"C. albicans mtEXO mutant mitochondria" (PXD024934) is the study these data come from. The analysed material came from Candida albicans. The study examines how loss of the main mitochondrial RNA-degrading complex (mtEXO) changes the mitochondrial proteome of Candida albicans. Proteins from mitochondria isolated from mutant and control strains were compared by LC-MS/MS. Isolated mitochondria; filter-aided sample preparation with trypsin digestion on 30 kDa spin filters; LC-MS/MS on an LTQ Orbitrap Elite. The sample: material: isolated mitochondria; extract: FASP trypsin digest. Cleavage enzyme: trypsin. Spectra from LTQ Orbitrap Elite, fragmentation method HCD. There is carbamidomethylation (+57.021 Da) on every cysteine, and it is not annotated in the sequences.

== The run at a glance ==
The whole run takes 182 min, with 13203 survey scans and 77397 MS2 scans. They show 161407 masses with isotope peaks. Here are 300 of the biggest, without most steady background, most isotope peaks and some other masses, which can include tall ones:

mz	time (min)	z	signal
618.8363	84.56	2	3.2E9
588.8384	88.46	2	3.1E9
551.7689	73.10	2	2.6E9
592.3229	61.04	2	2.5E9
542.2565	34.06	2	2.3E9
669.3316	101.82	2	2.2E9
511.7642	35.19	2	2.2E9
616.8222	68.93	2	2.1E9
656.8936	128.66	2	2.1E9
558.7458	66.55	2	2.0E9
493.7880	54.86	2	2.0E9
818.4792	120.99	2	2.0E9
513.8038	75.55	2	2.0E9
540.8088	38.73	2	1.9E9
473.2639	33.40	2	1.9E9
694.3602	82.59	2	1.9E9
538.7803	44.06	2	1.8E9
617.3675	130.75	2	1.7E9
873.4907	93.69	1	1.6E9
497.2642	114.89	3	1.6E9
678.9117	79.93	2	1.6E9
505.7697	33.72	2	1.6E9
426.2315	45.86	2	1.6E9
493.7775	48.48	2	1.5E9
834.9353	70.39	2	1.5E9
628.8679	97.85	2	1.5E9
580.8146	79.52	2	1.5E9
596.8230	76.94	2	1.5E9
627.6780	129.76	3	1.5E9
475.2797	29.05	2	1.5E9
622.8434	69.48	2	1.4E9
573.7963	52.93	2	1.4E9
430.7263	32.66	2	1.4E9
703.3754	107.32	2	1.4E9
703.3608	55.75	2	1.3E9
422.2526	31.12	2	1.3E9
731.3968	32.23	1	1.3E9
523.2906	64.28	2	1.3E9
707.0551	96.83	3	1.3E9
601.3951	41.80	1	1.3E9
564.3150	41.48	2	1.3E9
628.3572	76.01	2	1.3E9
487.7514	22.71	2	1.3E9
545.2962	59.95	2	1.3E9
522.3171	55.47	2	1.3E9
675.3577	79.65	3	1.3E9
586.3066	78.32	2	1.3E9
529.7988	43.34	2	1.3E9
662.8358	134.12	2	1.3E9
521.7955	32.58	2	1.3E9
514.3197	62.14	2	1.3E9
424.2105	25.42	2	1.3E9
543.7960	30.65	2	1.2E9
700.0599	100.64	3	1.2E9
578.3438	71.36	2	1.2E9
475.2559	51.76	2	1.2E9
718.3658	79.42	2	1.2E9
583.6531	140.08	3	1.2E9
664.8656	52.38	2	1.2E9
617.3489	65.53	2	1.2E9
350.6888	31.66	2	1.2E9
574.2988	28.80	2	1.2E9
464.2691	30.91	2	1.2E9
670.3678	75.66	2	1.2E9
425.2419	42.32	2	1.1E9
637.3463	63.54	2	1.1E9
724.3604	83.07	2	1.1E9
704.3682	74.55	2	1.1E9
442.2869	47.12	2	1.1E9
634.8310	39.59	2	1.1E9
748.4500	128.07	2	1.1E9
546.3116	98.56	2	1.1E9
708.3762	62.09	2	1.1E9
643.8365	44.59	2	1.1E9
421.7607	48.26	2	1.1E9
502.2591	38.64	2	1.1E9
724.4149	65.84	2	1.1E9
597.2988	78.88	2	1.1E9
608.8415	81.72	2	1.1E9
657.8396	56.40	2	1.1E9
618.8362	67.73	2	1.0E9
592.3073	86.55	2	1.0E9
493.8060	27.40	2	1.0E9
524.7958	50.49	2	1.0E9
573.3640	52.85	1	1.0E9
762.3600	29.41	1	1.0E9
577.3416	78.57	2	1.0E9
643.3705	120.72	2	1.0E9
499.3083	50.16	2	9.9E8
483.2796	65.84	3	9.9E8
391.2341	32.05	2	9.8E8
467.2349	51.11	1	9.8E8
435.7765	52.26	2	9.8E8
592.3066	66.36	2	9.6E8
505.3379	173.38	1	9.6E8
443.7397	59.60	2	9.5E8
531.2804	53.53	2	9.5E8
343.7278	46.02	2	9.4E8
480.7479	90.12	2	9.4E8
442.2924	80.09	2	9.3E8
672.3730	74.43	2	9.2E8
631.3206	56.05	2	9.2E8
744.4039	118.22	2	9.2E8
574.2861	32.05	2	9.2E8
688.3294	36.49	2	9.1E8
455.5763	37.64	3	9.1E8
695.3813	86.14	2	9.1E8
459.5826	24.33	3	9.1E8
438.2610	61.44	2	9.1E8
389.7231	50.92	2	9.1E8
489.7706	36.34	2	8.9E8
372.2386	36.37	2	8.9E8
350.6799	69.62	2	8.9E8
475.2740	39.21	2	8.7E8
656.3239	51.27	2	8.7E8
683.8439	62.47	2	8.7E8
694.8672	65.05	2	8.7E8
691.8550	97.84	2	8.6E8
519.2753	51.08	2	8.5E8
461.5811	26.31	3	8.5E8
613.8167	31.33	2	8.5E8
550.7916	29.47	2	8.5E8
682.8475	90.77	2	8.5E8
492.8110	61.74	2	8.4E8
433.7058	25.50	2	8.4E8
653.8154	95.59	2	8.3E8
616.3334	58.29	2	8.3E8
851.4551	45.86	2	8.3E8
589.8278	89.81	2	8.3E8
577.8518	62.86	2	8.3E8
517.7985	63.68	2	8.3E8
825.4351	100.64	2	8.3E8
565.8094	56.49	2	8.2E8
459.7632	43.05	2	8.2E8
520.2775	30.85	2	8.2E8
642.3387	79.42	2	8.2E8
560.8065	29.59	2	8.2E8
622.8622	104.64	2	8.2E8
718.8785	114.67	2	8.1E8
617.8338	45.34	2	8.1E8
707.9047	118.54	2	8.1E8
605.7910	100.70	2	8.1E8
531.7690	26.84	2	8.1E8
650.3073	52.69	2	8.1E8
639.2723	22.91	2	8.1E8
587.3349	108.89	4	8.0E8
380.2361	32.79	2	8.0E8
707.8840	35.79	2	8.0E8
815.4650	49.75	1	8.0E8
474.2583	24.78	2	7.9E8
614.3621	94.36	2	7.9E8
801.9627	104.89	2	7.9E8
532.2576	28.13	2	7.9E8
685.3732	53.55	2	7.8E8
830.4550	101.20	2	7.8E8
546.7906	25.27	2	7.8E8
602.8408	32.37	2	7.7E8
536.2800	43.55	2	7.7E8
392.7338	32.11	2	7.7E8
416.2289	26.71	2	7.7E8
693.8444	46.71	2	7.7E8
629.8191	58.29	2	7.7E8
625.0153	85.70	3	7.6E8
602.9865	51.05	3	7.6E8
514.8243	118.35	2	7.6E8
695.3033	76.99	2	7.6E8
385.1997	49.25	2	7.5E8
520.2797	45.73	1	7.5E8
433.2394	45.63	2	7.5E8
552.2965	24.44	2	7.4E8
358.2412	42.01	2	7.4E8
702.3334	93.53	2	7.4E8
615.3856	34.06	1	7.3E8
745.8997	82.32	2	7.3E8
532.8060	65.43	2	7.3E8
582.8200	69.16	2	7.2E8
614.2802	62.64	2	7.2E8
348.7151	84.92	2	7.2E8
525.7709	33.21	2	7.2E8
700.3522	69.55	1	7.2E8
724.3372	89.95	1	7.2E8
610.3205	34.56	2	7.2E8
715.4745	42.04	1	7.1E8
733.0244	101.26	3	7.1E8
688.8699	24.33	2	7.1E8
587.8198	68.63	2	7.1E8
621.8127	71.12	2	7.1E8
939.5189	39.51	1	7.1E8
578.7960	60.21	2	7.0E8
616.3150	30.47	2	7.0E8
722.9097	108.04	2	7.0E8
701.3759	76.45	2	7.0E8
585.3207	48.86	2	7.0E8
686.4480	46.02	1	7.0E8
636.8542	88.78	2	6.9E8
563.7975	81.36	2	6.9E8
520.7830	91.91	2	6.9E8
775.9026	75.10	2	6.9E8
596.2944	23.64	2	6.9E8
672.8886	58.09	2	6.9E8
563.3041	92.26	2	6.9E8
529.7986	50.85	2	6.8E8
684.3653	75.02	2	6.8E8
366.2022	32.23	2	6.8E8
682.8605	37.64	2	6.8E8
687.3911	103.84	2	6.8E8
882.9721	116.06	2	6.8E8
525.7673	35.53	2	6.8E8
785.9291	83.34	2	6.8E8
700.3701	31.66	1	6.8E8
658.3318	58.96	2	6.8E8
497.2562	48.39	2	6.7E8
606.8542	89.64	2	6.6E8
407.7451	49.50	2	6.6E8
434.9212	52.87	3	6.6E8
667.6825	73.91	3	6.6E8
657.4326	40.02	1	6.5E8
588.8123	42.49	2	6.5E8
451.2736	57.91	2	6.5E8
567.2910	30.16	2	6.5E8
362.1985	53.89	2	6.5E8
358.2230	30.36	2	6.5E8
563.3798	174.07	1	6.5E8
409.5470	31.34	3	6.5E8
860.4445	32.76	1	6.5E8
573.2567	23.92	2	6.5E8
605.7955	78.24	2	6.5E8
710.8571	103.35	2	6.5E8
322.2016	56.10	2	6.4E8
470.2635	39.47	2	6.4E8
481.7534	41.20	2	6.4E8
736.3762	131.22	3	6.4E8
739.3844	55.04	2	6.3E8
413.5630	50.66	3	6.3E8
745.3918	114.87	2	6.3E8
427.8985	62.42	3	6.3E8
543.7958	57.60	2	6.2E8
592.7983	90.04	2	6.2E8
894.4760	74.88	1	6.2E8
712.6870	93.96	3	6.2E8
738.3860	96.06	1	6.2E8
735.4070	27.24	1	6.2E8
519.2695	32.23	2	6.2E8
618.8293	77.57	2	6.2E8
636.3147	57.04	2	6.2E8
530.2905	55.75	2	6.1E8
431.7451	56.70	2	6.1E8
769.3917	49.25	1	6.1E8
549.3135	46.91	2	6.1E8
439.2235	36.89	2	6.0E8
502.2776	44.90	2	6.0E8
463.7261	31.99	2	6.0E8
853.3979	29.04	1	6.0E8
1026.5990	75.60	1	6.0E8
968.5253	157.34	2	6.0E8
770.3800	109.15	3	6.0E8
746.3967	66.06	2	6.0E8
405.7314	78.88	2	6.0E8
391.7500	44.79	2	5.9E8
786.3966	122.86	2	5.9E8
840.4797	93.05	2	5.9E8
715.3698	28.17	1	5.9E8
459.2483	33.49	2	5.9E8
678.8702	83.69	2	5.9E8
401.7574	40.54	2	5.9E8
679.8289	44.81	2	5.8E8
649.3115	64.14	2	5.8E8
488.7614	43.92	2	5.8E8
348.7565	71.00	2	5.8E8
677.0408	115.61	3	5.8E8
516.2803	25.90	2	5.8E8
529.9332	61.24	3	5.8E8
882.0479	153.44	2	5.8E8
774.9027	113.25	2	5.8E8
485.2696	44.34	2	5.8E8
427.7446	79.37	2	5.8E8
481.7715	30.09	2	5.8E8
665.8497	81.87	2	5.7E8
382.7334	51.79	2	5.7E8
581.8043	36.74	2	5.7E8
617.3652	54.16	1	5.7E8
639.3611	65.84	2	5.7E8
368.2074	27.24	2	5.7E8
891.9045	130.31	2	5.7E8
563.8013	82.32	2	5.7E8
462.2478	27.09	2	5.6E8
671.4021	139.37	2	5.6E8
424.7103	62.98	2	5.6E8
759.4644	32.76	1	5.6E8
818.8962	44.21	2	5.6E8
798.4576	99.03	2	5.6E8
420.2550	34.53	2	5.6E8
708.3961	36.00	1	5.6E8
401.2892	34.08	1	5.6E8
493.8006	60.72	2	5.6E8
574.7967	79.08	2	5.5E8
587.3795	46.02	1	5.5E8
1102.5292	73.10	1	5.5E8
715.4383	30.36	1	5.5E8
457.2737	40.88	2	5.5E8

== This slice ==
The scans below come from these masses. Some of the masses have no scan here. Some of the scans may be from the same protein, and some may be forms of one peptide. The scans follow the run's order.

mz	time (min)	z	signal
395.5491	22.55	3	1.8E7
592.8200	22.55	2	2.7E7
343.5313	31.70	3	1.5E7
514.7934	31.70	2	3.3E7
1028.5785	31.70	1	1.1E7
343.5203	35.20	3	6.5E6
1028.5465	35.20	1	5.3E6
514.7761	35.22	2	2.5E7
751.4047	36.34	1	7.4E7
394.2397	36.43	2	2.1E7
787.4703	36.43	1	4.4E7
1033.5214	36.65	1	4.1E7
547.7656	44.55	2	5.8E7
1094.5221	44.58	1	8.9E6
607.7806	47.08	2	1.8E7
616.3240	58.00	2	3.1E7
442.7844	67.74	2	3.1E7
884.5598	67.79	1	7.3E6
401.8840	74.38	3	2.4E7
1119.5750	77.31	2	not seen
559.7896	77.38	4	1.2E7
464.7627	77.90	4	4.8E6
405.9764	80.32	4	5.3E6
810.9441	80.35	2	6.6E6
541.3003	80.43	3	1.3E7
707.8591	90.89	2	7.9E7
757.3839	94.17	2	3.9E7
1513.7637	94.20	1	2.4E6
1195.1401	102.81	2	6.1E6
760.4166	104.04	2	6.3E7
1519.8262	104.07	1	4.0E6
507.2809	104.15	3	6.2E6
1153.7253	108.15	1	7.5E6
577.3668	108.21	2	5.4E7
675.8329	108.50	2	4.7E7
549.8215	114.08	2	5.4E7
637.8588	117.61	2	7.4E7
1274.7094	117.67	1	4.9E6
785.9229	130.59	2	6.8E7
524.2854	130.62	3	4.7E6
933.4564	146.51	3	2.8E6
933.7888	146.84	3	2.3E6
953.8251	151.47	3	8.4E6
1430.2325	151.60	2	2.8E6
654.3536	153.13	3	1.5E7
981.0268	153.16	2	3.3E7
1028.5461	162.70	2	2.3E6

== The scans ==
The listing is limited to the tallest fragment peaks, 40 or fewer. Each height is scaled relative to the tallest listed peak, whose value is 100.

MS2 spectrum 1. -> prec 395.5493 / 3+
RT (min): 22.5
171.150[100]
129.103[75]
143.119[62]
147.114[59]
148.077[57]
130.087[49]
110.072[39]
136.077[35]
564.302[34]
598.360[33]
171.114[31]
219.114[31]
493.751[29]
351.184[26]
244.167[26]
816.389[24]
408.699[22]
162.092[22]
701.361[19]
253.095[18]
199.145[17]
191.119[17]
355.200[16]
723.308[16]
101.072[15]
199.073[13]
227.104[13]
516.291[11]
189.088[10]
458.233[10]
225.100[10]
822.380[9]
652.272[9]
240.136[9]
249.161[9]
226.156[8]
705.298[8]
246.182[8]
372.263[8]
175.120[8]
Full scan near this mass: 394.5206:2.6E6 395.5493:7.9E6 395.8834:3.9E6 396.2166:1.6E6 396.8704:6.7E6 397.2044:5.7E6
Matched peaks:
110.07 → H immonium
129.10 → y1-H2O
130.09 → y1-NH3
143.12 → VA-CO internal
147.11 → y1
171.11 → VA internal
171.15 → a2
199.15 → b2
225.10 → DH-CO internal
246.18 → y2
253.10 → DH internal
351.18 → y7^2
408.70 → y8^2
458.23 → y9^2
493.75 → y10^2
564.30 → y6
701.36 → y7
816.39 → y8
Peptide matches:
#1 VVAVDHGSSSVK: 99%

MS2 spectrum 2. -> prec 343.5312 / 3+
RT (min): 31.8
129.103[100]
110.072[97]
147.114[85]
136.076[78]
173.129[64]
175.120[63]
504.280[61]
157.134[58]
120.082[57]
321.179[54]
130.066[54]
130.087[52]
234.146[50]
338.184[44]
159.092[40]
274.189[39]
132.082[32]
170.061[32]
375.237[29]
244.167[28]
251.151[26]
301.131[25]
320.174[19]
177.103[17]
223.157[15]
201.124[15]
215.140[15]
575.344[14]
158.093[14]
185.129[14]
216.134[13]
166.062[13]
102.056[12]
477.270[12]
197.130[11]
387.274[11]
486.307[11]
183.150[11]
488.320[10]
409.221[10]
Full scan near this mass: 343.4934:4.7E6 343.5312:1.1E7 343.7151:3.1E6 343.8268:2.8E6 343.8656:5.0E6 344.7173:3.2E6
Matched peaks:
110.07 → H immonium
129.10 → y1-H2O
130.09 → y1-NH3
147.11 → y1
173.13 → a2
201.12 → b2
216.13 → y2-H2O
234.15 → y2
320.17 → b3-H2O
321.18 → y3
338.18 → b3
409.22 → HITG internal
477.27 → y5
Peptide matches:
#1 SIHITGVSSK: 99%

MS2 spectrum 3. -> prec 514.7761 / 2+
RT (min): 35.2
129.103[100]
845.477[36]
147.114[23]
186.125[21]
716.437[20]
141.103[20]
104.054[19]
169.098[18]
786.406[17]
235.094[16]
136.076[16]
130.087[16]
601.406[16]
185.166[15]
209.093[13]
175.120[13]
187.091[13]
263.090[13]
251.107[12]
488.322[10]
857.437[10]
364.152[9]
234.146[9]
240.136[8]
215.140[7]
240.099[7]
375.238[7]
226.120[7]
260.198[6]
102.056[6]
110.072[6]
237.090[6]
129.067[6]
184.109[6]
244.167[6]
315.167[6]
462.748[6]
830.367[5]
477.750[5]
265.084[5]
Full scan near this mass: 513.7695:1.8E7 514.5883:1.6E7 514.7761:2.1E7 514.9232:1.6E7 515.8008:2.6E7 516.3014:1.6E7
Matched peaks:
102.06 → E immonium
129.10 → y1-H2O
130.09 → y1-NH3
136.08 → Y immonium
147.11 → y1
226.12 → b2-NH3
260.20 → y2
786.41 → y6
Peptide matches:
#1 NKYEAYLK: 90%

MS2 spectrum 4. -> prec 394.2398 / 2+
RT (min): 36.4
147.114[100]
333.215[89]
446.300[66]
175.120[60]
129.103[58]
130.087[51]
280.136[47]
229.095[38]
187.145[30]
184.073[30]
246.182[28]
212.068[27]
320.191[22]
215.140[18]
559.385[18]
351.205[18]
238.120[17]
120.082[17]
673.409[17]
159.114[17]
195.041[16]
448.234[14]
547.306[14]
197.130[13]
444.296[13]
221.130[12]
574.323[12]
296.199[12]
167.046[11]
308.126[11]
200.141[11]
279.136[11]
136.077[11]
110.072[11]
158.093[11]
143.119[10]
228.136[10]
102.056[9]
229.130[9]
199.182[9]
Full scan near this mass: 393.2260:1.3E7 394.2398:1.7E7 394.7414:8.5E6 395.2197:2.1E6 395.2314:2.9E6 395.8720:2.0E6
Matched peaks:
129.10 → y1-H2O
130.09 → y1-NH3
147.11 → y1
200.14 → NI-CO internal
212.07 → b2-NH3
215.14 → y4-NH3^2
228.14 → NI internal
229.10 → b2
246.18 → y2
333.22 → y3
446.30 → y4
559.39 → y5
Peptide matches:
#1 NNIISVK: 99%

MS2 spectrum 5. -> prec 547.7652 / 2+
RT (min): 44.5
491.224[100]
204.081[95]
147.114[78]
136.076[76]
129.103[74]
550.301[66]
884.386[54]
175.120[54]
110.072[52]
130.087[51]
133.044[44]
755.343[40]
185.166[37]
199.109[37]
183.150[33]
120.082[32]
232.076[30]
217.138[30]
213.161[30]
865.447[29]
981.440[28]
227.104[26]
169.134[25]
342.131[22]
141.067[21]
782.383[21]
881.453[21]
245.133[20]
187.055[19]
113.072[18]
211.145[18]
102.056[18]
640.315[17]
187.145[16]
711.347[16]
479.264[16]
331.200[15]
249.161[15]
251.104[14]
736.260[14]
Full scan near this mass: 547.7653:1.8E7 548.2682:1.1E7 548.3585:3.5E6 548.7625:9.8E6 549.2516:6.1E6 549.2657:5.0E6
Matched peaks:
102.06 → E immonium
129.10 → y1-H2O
130.09 → y1-NH3
133.04 → C(cam) immonium
136.08 → Y immonium
147.11 → y1
183.15 → a2
211.15 → b2
342.13 → PED internal
491.22 → y8^2
640.32 → y5
736.26 → PEDYCA internal
755.34 → y6
884.39 → y7
981.44 → y8
Peptide matches:
#1 LPEDYCAVK: 99%

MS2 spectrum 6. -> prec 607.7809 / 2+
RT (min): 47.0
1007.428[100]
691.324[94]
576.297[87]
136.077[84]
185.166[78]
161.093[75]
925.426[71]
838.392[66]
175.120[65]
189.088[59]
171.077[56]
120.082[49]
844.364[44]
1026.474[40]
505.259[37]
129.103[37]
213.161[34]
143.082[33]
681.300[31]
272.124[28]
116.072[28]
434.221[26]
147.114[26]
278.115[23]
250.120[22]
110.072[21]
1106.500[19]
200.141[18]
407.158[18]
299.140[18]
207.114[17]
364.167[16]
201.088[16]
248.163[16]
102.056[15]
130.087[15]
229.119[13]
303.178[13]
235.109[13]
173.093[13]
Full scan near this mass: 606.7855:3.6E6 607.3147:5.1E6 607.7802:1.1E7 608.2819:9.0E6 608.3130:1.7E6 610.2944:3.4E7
Matched peaks:
120.08 → F immonium
143.08 → AA internal
161.09 → a2
171.08 → b2-H2O
175.12 → y1
189.09 → b2
207.11 → SF-CO internal
235.11 → SF internal
272.12 → b3-H2O
303.18 → y2
434.22 → y3
505.26 → y4
576.30 → y5
691.32 → y6
838.39 → y7
925.43 → y8
1026.47 → y9
Peptide matches:
#1 TSTSFDAAMQR: 99%

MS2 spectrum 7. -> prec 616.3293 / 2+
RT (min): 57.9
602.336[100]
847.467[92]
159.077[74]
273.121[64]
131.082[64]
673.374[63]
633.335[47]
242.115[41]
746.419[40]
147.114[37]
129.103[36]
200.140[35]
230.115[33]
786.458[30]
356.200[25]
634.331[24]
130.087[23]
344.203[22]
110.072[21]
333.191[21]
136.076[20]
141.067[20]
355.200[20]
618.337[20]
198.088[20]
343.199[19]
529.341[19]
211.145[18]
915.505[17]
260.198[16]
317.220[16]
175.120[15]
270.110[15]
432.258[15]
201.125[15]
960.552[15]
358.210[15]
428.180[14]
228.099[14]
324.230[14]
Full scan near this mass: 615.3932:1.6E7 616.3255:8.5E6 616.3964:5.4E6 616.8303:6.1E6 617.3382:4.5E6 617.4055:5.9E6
Matched peaks:
129.10 → y1-H2O
130.09 → y1-NH3
131.08 → a2
141.07 → b2-H2O
147.11 → y1
159.08 → b2
198.09 → b3-H2O
260.20 → y2
317.22 → y3
428.18 → b5-H2O
602.34 → y6
673.37 → y7
786.46 → y8
915.51 → y9
Peptide matches:
#1 ASGTEIAPGMGIK: 90%
Apparently also in the isolation window: SANITISNSIGR (2+), giving y1 175.12, b3 273.12, y4 432.26, y6 633.34, y7 746.42, y8 847.47, y9 960.55

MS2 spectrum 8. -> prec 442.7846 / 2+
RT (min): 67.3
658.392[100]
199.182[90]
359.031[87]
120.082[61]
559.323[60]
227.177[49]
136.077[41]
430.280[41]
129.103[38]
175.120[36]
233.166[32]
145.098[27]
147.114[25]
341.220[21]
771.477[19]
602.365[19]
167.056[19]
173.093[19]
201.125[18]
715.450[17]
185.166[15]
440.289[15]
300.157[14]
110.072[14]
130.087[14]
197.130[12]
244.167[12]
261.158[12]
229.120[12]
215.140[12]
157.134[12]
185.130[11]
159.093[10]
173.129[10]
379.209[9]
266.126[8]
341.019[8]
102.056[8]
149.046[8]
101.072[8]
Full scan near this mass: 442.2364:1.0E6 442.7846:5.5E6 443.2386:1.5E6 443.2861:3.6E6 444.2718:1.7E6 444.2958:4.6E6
Matched peaks:
102.06 → E immonium
175.12 → y1
199.18 → a2
227.18 → b2
300.16 → VEA internal
430.28 → y4
559.32 → y5
658.39 → y6
771.48 → y7
Peptide matches:
#1 LLVEAIAR: 99%

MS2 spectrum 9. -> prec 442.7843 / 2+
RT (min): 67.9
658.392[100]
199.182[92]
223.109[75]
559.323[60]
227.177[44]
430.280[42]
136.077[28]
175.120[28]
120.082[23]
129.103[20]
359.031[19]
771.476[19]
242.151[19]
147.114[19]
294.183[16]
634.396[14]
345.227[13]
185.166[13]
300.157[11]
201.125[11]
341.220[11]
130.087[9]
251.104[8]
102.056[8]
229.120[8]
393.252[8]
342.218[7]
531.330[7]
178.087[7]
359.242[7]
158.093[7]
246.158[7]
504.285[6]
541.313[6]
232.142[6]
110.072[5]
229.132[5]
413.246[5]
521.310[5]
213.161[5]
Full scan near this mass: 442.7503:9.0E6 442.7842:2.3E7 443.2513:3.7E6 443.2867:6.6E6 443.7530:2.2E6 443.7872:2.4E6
Same precursor as scan 8. The peaks in common include scan 8's b2, y1, y4, y5, y6 and y7.
Matched peaks:
102.06 → E immonium
158.09 → y1-NH3
175.12 → y1
185.17 → LV-CO internal
199.18 → a2
201.13 → VE-CO internal
213.16 → LV internal
227.18 → b2
229.12 → VE internal
229.13 → y2-NH3
246.16 → y2
300.16 → VEA internal
342.22 → y3-NH3
359.24 → y3
430.28 → y4
541.31 → y5-H2O
559.32 → y5
658.39 → y6
771.48 → y7
Peptide matches:
#1 LLVEAIAR: 99%

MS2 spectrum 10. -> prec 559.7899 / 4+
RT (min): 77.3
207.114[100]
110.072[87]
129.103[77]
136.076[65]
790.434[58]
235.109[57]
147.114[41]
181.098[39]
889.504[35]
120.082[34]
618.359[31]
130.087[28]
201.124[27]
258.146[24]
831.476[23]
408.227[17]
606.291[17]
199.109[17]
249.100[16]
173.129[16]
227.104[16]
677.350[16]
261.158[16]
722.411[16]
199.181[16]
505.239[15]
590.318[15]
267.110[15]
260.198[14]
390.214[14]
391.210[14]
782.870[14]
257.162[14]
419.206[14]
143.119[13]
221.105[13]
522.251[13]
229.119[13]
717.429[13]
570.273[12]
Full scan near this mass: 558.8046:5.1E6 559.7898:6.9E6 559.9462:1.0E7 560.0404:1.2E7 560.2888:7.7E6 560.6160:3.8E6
Matched peaks:
110.07 → H immonium
129.10 → y1-H2O
130.09 → y1-NH3
136.08 → Y immonium
147.11 → y1
249.10 → b2-H2O
257.16 → y2-H2O
258.15 → y2-NH3
267.11 → b2
419.21 → b4-H2O
Peptide matches:
#1 EHGIPVHYLEVLSKDEDQK: 60%

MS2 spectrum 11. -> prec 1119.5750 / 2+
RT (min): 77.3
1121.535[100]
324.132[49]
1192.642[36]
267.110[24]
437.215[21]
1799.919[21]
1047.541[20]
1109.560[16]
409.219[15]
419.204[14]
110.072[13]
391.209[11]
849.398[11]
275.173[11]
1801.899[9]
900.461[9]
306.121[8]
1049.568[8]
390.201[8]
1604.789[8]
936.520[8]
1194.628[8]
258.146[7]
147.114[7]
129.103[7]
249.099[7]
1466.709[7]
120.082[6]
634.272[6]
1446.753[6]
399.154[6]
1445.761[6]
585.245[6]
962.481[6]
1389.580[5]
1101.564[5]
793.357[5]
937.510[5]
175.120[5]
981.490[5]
Matched peaks:
110.07 → H immonium
129.10 → y1-H2O
147.11 → y1
249.10 → b2-H2O
258.15 → y2-NH3
267.11 → b2
275.17 → y2
306.12 → b3-H2O
324.13 → b3
390.20 → y3
409.22 → a4
419.20 → b4-H2O
437.22 → b4
634.27 → y5
849.40 → y7
900.46 → y15^2
962.48 → y8
981.49 → b17^2
1109.56 → prec-H2O^2
1799.92 → y15
Peptide matches:
#1 EHGIPVHYLEVLSKDEDQK as its M+2 isotope: 99%

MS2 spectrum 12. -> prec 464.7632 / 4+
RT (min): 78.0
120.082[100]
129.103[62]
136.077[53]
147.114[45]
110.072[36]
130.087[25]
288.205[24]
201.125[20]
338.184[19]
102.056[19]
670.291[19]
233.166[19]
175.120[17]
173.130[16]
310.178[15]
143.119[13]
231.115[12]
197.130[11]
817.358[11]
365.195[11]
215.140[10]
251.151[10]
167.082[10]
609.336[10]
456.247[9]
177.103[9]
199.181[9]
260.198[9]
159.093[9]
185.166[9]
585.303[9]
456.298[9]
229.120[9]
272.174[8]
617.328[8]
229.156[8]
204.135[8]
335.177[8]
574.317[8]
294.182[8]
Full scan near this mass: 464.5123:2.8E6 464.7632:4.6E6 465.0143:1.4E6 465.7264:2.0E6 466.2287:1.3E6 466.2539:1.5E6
Matched peaks:
102.06 → E immonium
110.07 → H immonium
129.10 → y1-H2O
130.09 → y1-NH3
147.11 → y1
173.13 → a2
201.13 → b2
260.20 → y2
338.18 → b3
574.32 → y10^2
609.34 → b6
Peptide matches:
#1 SIHITGVSSKEDLDLIK as its M+1 isotope: 90%

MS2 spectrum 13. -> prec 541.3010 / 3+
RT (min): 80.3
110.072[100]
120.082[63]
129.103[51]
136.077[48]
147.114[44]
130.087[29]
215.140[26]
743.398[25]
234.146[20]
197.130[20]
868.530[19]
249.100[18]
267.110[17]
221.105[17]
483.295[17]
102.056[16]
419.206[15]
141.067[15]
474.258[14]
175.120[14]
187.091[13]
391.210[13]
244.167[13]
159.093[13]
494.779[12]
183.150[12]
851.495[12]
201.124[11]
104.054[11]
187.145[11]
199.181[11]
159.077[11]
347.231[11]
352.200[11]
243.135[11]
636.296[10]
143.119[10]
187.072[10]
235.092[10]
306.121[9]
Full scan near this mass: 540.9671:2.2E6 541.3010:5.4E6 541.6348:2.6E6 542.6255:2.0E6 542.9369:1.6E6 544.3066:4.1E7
Matched peaks:
102.06 → a1
110.07 → H immonium
129.10 → y1-H2O
130.09 → y1-NH3
136.08 → Y immonium
147.11 → y1
197.13 → PV internal
201.12 → LS internal
215.14 → y4-NH3^2
234.15 → y2
243.14 → LE internal
249.10 → b2-H2O
267.11 → b2
306.12 → b3-H2O
347.23 → y3
419.21 → b4-H2O
494.78 → y8^2
851.50 → y7
Peptide matches:
#1 EHGIPVHYLEVLSK as its M+1 isotope: 90%

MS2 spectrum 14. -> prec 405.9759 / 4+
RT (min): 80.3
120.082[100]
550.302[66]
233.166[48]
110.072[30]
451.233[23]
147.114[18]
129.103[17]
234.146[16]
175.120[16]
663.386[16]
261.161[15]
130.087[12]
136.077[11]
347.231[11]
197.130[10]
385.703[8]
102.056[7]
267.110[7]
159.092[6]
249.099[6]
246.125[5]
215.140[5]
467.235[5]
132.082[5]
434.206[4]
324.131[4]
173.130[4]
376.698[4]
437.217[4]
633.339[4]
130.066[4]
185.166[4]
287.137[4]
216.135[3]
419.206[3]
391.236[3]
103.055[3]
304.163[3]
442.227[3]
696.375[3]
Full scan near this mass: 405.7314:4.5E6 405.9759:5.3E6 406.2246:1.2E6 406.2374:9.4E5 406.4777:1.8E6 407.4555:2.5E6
Matched peaks:
102.06 → a1
110.07 → H immonium
129.10 → y1-H2O
130.09 → y1-NH3
136.08 → Y immonium
147.11 → y1
215.14 → y4-NH3^2
216.14 → y2-H2O
234.15 → y2
249.10 → b2-H2O
267.11 → b2
324.13 → b3
347.23 → y3
376.70 → b7-H2O^2
385.70 → b7^2
419.21 → b4-H2O
437.22 → b4
467.24 → b8^2
633.34 → b6
Peptide matches:
#1 EHGIPVHYLEVLSK: 99%

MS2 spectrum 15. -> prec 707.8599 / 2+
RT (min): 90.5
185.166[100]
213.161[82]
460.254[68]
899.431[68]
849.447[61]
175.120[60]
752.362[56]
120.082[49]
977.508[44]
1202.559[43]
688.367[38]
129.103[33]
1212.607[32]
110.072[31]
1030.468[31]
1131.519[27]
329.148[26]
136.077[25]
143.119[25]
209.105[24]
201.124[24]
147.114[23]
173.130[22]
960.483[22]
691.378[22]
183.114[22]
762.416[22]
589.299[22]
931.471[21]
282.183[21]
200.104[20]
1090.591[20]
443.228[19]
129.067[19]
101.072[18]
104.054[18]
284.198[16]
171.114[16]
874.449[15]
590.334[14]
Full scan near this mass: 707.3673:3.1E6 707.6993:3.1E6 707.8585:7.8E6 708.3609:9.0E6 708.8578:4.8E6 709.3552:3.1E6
Matched peaks:
104.05 → M immonium
120.08 → F immonium
136.08 → Y immonium
175.12 → y1
185.17 → a2
213.16 → b2
284.20 → b3
443.23 → y4-NH3
460.25 → y4
589.30 → y5
752.36 → y6
899.43 → y7
1030.47 → y8
1131.52 → y9
1202.56 → y10
Peptide matches:
#1 VLATMFYEPSTR: 99%

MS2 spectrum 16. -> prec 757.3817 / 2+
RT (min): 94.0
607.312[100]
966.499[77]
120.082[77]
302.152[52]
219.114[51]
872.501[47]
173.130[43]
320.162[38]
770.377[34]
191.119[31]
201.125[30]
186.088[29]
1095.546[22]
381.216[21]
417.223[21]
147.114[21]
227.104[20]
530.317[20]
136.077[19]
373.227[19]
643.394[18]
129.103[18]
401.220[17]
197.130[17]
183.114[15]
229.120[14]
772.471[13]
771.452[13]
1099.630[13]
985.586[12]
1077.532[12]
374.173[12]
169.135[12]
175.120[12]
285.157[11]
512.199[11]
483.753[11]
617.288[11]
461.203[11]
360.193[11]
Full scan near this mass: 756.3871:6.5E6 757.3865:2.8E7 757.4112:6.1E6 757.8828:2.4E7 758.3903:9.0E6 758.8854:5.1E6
Matched peaks:
120.08 → F immonium
129.10 → y1-H2O
136.08 → Y immonium
147.11 → y1
169.14 → PV-CO internal
173.13 → TV-CO internal
183.11 → TV-H2O internal
191.12 → a2
197.13 → PV internal
201.13 → TV internal
219.11 → b2
227.10 → EP internal
229.12 → VE internal
302.15 → b3-H2O
320.16 → b3
360.19 → PVY internal
374.17 → PEF internal
381.22 → y3
401.22 → b4-H2O
461.20 → PEFS internal
483.75 → y8^2
607.31 → y5
770.38 → y6
966.50 → y8
1077.53 → y9-H2O
1095.55 → y9
Peptide matches:
#1 FATVEPVYPEFSK: 90%

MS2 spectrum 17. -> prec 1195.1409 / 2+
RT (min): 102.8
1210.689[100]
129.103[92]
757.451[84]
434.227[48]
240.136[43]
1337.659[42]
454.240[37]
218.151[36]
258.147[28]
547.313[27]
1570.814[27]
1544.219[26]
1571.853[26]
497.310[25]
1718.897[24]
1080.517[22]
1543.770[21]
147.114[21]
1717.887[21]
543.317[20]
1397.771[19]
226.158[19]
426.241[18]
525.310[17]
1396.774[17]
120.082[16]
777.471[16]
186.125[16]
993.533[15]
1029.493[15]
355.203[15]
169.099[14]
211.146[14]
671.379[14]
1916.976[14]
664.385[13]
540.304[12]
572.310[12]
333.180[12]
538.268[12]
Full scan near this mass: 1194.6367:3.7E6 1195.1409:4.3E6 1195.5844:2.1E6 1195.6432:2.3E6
Matched peaks:
120.08 → F immonium
129.10 → y1-H2O
147.11 → y1
169.10 → b2-H2O
211.15 → PI internal
218.15 → y2
226.16 → KP internal
240.14 → b3-H2O
258.15 → b3
333.18 → y3
434.23 → y4
525.31 → b6-H2O
540.30 → PIITD internal
543.32 → b6
547.31 → y5
664.39 → PNNKPI internal
671.38 → b7
757.45 → y7
1210.69 → y11
1396.77 → y12
1397.77 → y12 isotope
1717.89 → y15
1718.90 → y15 isotope
Peptide matches:
#1 VSALTAQFSSWPNNKPIITDAK as its M+1 isotope: 99%

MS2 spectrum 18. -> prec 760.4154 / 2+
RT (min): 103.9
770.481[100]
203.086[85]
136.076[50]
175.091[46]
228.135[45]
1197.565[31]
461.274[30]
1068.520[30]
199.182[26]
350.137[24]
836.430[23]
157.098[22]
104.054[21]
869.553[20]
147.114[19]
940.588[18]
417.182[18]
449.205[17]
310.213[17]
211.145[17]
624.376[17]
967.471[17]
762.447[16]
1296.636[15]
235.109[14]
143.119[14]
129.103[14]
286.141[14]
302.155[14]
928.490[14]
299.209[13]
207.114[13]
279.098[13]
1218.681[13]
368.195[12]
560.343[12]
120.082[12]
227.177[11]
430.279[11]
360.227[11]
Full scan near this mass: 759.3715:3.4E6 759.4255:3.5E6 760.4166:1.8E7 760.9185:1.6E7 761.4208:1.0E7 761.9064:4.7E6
Matched peaks:
104.05 → M immonium
129.10 → y1-H2O
136.08 → Y immonium
147.11 → y1
175.09 → a2
203.09 → b2
207.11 → YA-CO internal
211.15 → PL internal
235.11 → YA internal
279.10 → DY internal
286.14 → AVD internal
302.16 → b3
310.21 → VPL internal
350.14 → DYA internal
360.23 → y3
417.18 → b4
449.21 → AVDY internal
461.27 → y4
560.34 → y5
624.38 → PLVTNV internal
770.48 → y7
869.55 → y8
940.59 → y9
1218.68 → y11
Peptide matches:
#1 MAVDYAVPLVTNVK: 99%

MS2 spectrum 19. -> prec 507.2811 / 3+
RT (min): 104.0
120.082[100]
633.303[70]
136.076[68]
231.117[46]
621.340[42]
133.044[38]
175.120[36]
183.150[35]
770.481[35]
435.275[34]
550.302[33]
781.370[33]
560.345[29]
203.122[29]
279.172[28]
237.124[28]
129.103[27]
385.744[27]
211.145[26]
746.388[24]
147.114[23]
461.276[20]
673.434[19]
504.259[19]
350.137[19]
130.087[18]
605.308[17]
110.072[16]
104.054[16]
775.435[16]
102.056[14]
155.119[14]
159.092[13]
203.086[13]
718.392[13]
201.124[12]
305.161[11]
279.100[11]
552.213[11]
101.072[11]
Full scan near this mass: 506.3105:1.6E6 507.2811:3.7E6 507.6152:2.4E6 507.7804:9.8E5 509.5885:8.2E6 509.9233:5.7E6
The same neutral mass as scan 18, in a different charge state and at about the same time. Recurring here: that scan's b2, y1, y4, y5 and y7.
Matched peaks:
104.05 → M immonium
129.10 → y1-H2O
130.09 → y1-NH3
136.08 → Y immonium
147.11 → y1
203.09 → b2
350.14 → DYA internal
385.74 → y7^2
435.28 → y8^2
461.28 → y4
560.35 → y5
673.43 → y6
770.48 → y7
Peptide matches:
#1 MAVDYAVPLVTNVK: 99%

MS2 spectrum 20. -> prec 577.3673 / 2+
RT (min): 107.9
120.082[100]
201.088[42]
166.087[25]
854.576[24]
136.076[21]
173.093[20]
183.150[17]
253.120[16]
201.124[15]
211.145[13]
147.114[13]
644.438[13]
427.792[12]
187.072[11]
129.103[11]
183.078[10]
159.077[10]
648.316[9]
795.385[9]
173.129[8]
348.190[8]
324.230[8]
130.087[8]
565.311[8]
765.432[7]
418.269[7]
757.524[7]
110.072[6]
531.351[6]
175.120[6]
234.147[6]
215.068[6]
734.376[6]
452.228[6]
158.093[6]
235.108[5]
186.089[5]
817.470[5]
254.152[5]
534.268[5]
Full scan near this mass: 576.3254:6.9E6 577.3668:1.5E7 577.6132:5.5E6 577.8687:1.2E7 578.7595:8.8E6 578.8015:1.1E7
Matched peaks:
129.10 → y1-H2O
130.09 → y1-NH3
147.11 → y1
173.09 → a2
183.08 → b2-H2O
201.09 → b2
324.23 → PLL internal
418.27 → y4
427.79 → y8^2
531.35 → y5
644.44 → y6
757.52 → y7
854.58 → y8
Peptide matches:
#1 EAVPLLLTAVK: 99%

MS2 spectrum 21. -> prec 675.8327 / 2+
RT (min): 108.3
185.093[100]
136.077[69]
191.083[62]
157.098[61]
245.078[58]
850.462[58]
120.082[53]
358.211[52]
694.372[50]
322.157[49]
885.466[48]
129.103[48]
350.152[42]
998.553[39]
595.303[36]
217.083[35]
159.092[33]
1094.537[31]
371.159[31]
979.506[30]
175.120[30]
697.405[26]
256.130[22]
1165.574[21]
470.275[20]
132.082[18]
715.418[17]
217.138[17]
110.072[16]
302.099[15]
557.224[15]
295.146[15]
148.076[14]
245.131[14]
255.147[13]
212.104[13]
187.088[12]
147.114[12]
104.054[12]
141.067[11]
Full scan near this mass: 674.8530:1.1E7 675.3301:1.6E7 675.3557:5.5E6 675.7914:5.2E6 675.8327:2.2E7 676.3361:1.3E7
Matched peaks:
120.08 → F immonium
129.10 → y1-H2O
136.08 → Y immonium
147.11 → y1
217.08 → a2
245.08 → b2
358.21 → y3
715.42 → y6
Peptide matches:
#1 DELDYPFLPNK: 90%

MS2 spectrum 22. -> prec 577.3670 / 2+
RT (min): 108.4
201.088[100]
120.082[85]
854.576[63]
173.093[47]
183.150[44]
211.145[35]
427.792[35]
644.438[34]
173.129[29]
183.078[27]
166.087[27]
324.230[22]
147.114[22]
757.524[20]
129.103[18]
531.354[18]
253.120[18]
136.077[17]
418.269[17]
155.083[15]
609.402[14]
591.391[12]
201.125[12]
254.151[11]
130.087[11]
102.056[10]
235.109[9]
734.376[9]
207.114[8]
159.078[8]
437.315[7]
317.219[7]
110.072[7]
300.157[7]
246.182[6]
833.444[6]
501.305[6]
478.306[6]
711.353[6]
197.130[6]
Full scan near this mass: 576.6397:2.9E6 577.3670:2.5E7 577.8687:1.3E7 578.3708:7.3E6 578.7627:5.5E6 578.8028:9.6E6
The same precursor as scan 20. Shared peaks include that scan's b2, y1, y4, y5, y6, y7, y8 and y8^2.
Matched peaks:
102.06 → a1
129.10 → y1-H2O
130.09 → y1-NH3
147.11 → y1
173.09 → a2
183.08 → b2-H2O
183.15 → PL-CO internal
197.13 → VP internal
201.09 → b2
211.15 → PL internal
246.18 → y2
300.16 → b3
317.22 → y3
324.23 → PLL internal
418.27 → y4
427.79 → y8^2
437.32 → PLLL internal
531.35 → y5
609.40 → PLLLTA internal
644.44 → y6
757.52 → y7
854.58 → y8
Peptide matches:
#1 EAVPLLLTAVK: 99%

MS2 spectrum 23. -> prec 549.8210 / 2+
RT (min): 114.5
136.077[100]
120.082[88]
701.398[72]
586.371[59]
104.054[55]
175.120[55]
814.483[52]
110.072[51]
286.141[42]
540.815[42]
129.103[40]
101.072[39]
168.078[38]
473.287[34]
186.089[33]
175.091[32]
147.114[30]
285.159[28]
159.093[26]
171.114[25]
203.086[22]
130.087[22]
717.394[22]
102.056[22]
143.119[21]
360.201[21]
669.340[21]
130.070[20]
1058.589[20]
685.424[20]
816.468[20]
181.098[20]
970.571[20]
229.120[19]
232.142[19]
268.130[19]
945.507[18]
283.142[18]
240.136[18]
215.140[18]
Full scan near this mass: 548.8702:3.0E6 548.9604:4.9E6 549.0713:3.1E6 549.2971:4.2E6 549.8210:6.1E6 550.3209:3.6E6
Matched peaks:
101.07 → a1
168.08 → b2-H2O
175.12 → y1
186.09 → b2
232.14 → y2
268.13 → b3-NH3
285.16 → b3
360.20 → y3
473.29 → y4
540.82 → prec-H2O^2
586.37 → y5
701.40 → y6
814.48 → y7
970.57 → y9
Peptide matches:
#1 QGVLDLLQGR: 99%

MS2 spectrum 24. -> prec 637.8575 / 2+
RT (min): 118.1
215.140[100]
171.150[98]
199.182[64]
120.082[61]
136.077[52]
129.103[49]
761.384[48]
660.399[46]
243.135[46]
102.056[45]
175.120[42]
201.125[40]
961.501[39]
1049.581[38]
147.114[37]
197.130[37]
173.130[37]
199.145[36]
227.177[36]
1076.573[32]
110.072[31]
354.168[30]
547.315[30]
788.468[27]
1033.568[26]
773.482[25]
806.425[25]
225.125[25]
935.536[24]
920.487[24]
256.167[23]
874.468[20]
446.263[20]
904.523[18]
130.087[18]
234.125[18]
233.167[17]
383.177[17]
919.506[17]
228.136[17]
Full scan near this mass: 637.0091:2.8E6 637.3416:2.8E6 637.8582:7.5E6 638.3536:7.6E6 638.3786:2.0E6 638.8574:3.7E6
Matched peaks:
102.06 → E immonium
129.10 → y1-H2O
130.09 → y1-NH3
147.11 → y1
171.15 → a2
199.15 → b2
256.17 → b3
920.49 → y8
1076.57 → y10
Peptide matches:
#1 VVGVDLIEMATK: 90%

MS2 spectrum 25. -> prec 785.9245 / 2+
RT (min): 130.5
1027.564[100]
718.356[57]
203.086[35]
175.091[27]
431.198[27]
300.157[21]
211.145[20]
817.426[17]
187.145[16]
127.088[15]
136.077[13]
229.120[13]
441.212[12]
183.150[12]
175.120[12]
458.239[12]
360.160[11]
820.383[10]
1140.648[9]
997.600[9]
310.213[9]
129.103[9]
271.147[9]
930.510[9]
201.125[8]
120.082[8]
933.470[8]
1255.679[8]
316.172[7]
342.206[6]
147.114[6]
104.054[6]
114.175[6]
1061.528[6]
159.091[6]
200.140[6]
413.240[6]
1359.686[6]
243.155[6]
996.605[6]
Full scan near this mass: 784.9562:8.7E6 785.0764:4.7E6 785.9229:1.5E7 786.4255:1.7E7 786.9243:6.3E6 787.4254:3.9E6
Matched peaks:
104.05 → M immonium
136.08 → Y immonium
175.09 → a2
175.12 → y1
183.15 → LP-CO internal
201.13 → LD-CO internal
203.09 → b2
211.15 → LP internal
229.12 → LD internal
310.21 → PIV internal
316.17 → b3
342.21 → LDL internal
360.16 → MLD internal
431.20 → b4
441.21 → y4-NH3
458.24 → y4
718.36 → y6
817.43 → y7
930.51 → y8
1027.56 → y9
1140.65 → y10
1255.68 → y11
Peptide matches:
#1 AMLDLPIVPYPGER: 99%

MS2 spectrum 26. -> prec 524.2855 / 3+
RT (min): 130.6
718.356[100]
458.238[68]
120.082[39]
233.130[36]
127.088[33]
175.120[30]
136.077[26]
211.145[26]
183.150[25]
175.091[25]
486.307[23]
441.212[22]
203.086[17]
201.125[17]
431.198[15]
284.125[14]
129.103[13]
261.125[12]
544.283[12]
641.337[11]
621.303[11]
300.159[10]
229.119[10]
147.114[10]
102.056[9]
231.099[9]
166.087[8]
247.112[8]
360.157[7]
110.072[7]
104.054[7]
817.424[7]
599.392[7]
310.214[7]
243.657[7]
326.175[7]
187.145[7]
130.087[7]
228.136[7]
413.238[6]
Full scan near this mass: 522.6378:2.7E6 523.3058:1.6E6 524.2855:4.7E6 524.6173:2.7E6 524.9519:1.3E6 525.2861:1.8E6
Same neutral mass as scan 25, in a different charge state and at about the same time. The peaks in common include that scan's b2, b4, y1, y4, y6 and y7.
Matched peaks:
102.06 → E immonium
104.05 → M immonium
136.08 → Y immonium
175.09 → a2
175.12 → y1
183.15 → LP-CO internal
201.13 → LD-CO internal
203.09 → b2
211.15 → LP internal
229.12 → LD internal
233.13 → PY-CO internal
261.13 → PY internal
284.13 → PGE internal
310.21 → PIV internal
326.18 → DLP internal
431.20 → b4
441.21 → y4-NH3
458.24 → y4
544.28 → b5
621.30 → y5
641.34 → b6
718.36 → y6
817.42 → y7
Peptide matches:
#1 AMLDLPIVPYPGER: 99%

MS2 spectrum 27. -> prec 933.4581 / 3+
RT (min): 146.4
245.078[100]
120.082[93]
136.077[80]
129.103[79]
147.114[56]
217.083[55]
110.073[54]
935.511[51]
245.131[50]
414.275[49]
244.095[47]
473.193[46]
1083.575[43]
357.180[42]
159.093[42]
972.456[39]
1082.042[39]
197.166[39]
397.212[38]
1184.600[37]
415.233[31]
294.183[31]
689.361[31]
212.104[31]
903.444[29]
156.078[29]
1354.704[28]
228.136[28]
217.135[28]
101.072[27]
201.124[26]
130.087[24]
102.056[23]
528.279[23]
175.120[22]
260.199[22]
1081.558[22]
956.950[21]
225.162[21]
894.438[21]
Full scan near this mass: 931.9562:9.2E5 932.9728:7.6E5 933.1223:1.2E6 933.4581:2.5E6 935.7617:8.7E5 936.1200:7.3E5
Matched peaks:
101.07 → Q immonium
102.06 → E immonium
120.08 → F immonium
129.10 → y1-H2O
130.09 → y1-NH3
136.08 → Y immonium
147.11 → y1
159.09 → W immonium
217.08 → a2
245.08 → b2
260.20 → y2
357.18 → ENL internal
473.19 → b4
689.36 → y5
894.44 → y14-NH3^2
1081.56 → y17^2
Peptide matches:
#1 DELDYPFLPNKQDQEYLWENLK as its M+1 isotope: 55%
#2 DELDYPFLPN(+0.98)KQDQEYLWENLK: 20%
#3 DELDYPFLPNKQDQ(+0.98)EYLWENLK: 10%
#4 DELDYPFLPNKQ(+0.98)DQEYLWENLK: 5%
A deamidated peptide is hard to tell from a heavier isotope of the unmodified one.

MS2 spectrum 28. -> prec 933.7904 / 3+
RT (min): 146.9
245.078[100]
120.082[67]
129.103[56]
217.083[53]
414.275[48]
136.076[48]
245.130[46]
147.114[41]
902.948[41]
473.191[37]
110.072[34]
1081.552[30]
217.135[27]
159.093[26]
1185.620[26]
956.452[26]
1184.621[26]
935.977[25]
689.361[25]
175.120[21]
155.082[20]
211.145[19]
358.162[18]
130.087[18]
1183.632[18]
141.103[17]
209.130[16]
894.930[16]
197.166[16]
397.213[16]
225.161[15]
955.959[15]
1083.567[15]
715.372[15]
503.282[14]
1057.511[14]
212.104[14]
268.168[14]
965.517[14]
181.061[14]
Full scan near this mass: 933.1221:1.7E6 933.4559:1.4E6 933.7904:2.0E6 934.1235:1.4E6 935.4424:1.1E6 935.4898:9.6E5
Matched peaks:
120.08 → F immonium
129.10 → y1-H2O
130.09 → y1-NH3
136.08 → Y immonium
147.11 → y1
159.09 → W immonium
211.15 → LP internal
212.10 → PN internal
217.08 → a2
217.14 → PF-CO internal
245.08 → b2
245.13 → PF internal
358.16 → b3
473.19 → b4
503.28 → y4
689.36 → y5
902.95 → y14^2
965.52 → y7
1081.55 → y17^2
Peptide matches:
#1 DELDYPFLPNKQDQEYLWENLK as its M+2 isotope: 90%

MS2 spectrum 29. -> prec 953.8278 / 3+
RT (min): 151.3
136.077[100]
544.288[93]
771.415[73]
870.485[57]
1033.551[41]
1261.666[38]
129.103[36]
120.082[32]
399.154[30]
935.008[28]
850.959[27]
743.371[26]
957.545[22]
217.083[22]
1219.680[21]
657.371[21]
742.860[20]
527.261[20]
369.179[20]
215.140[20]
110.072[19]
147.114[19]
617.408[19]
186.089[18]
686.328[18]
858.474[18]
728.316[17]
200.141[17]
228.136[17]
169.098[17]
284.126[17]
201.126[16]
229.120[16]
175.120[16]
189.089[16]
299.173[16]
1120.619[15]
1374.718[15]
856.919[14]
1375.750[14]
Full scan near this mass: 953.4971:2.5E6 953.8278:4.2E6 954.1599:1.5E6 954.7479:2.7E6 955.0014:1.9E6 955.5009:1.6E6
Matched peaks:
110.07 → H immonium
136.08 → Y immonium
175.12 → y1
186.09 → AN internal
189.09 → a2
200.14 → NL-CO internal
201.13 → LS internal
217.08 → b2
228.14 → NL internal
229.12 → ID internal
299.17 → LAN internal
527.26 → y5-NH3
544.29 → y5
657.37 → y6
686.33 → b12^2
742.86 → b13^2
771.42 → y7
856.92 → b15^2
858.47 → y15^2
870.49 → y8
1033.55 → y9
1261.67 → y11
Peptide matches:
#1 SEYNLSQHLANNLIDLYVNLPSANR as its M+1 isotope: 99%

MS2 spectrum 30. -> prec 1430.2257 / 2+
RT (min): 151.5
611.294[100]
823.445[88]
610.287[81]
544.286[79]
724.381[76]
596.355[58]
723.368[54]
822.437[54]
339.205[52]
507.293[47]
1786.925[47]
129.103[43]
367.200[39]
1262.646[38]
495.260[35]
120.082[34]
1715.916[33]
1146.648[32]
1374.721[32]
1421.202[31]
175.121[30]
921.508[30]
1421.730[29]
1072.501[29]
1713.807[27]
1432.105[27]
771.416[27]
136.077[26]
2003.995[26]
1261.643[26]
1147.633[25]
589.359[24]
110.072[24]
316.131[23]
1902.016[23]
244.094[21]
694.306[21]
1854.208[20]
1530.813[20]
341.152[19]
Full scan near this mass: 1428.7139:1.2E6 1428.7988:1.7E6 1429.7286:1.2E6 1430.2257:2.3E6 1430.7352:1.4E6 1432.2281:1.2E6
Matched peaks:
110.07 → H immonium
136.08 → Y immonium
175.12 → y1
544.29 → y5
694.31 → b6
771.42 → y7
1146.65 → y10
1261.64 → y11
1262.65 → y11 isotope
1374.72 → y12
1421.20 → prec-H2O^2
1421.73 → prec-NH3^2
1713.81 → b15
1715.92 → y15
1786.93 → y16
Peptide matches:
#1 SEYNLSQ(+0.98)HLANNLIDLYVNLPSANR: 50%
#2 SEYNLSQHLANNLIDLYVNLPSANR as its M+1 isotope: 25%
#3 SEYN(+0.98)LSQHLANNLIDLYVNLPSANR: 10%
A deamidated peptide is hard to tell from a heavier isotope of the unmodified one.

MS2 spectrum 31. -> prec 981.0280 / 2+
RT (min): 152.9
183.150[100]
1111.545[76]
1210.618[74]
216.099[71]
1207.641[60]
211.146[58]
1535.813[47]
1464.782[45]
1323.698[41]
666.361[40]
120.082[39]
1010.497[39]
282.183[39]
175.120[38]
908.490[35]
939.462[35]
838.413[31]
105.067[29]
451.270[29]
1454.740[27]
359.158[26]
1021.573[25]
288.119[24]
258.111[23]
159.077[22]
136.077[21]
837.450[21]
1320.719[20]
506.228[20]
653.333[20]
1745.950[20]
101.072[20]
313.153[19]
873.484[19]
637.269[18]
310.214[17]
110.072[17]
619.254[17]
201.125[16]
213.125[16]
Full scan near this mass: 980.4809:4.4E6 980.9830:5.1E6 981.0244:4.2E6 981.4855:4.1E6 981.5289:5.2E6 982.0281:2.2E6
Matched peaks:
101.07 → Q immonium
136.08 → Y immonium
175.12 → y1
216.10 → b2
282.18 → PIA internal
313.15 → b3
451.27 → y3
653.33 → y5
837.45 → y7
873.48 → y17^2
908.49 → y8
1021.57 → y9
1207.64 → y11
1320.72 → y12
1464.78 → y14
1535.81 → y15
1745.95 → y17
Peptide matches:
#1 SQPIAGSLGEIAALSDYIR: 99%

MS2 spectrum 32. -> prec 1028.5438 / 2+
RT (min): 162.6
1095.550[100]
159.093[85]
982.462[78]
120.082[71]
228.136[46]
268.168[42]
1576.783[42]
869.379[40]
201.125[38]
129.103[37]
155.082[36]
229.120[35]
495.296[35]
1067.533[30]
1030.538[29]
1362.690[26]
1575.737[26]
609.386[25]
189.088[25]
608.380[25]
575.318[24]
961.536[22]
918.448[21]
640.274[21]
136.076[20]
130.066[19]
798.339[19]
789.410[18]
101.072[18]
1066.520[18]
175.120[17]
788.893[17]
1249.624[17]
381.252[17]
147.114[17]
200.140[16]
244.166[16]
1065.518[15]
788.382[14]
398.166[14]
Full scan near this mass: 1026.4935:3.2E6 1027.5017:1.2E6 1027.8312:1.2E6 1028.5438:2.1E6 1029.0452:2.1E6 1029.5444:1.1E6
Matched peaks:
101.07 → Q immonium
120.08 → F immonium
268.17 → LPG internal
381.25 → ILPG internal
398.17 → b4-H2O
495.30 → PGLIN internal
608.38 → PGLINI internal
640.27 → b6
798.34 → b8
869.38 → b9
961.54 → y9
982.46 → b10
1095.55 → b11
1249.62 → b13
1362.69 → b14
Peptide matches:
#1 DAQTSHGTAILPGLINITSF: 90%

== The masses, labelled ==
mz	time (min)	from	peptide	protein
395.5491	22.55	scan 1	VVAVDHGSSSVK	URA2
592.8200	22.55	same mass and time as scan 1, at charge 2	VVAVDHGSSSVK	URA2
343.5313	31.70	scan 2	SIHITGVSSK	URA2
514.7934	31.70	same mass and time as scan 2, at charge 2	SIHITGVSSK	URA2
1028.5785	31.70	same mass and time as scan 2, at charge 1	SIHITGVSSK	URA2
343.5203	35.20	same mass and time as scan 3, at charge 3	NKYEAYLK	URA2
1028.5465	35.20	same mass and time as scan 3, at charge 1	NKYEAYLK	URA2
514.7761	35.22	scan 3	NKYEAYLK	URA2
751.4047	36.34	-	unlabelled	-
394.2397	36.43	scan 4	NNIISVK	URA2
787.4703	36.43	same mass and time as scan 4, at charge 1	NNIISVK	URA2
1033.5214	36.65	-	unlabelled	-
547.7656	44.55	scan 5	LPEDYCAVK	URA2
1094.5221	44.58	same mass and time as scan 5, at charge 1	LPEDYCAVK	URA2
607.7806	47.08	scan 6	TSTSFDAAMQR	URA2
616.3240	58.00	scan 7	ASGTEIAPGMGIK	URA2
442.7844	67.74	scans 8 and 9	LLVEAIAR	URA2
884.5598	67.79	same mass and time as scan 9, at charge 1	LLVEAIAR	URA2
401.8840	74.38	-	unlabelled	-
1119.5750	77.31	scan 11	EHGIPVHYLEVLSKDEDQK as its M+2 isotope	URA2
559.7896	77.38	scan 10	EHGIPVHYLEVLSKDEDQK (uncertain)	URA2, if the peptide is right
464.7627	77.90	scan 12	SIHITGVSSKEDLDLIK as its M+1 isotope	URA2
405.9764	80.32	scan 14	EHGIPVHYLEVLSK	URA2
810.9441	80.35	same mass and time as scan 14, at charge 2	EHGIPVHYLEVLSK	URA2
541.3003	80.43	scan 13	EHGIPVHYLEVLSK as its M+1 isotope	URA2
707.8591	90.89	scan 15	VLATMFYEPSTR	URA2
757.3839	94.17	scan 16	FATVEPVYPEFSK	URA2
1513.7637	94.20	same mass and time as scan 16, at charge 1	FATVEPVYPEFSK	URA2
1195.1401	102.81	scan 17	VSALTAQFSSWPNNKPIITDAK as its M+1 isotope	URA2
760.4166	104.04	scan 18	MAVDYAVPLVTNVK	URA2
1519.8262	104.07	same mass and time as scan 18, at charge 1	MAVDYAVPLVTNVK	URA2
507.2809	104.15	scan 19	MAVDYAVPLVTNVK	URA2
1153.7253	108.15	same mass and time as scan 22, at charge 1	EAVPLLLTAVK	URA2
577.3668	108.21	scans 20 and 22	EAVPLLLTAVK	URA2
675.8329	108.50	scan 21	DELDYPFLPNK	URA2
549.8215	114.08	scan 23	QGVLDLLQGR	URA2
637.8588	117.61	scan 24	VVGVDLIEMATK	URA2
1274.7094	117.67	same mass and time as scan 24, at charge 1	VVGVDLIEMATK	URA2
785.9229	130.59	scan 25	AMLDLPIVPYPGER	URA2
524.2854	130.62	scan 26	AMLDLPIVPYPGER	URA2
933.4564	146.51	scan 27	DELDYPFLPNKQDQEYLWENLK as its M+1 isotope (uncertain)	URA2
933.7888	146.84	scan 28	DELDYPFLPNKQDQEYLWENLK as its M+2 isotope	URA2
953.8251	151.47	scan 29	SEYNLSQHLANNLIDLYVNLPSANR as its M+1 isotope	URA2
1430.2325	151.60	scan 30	SEYNLSQ(+0.98)HLANNLIDLYVNLPSANR (uncertain)	URA2
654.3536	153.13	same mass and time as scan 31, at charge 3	SQPIAGSLGEIAALSDYIR	URA2
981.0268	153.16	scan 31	SQPIAGSLGEIAALSDYIR	URA2
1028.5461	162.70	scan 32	DAQTSHGTAILPGLINITSF	URA2

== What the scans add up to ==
- Scans 1, 2, 3, 4, 5, 6, 7, 8, 9, 11, 12, 13, 14, 15, 16, 17, 18, 19, 20, 21, 22, 23, 24, 25, 26, 27, 28, 29, 30, 31 and 32: 24 peptides of Pyrimidine-specific carbamoyl phosphate synthase-aspartate carbamoyl transferase (URA2, A0A1D8PTD1). These scans cover residues 1281-1315, 1347-1354, 1407-1450, 1467-1480, 1484-1491, 1501-1520, 1611-1632, 1649-1665, 1688-1709, 1726-1749, 1786-1798, 1887-1905, 1913-1919, 1943-1975 and 1980-1991 of its 2216 residues. Scan 10 may belong here too.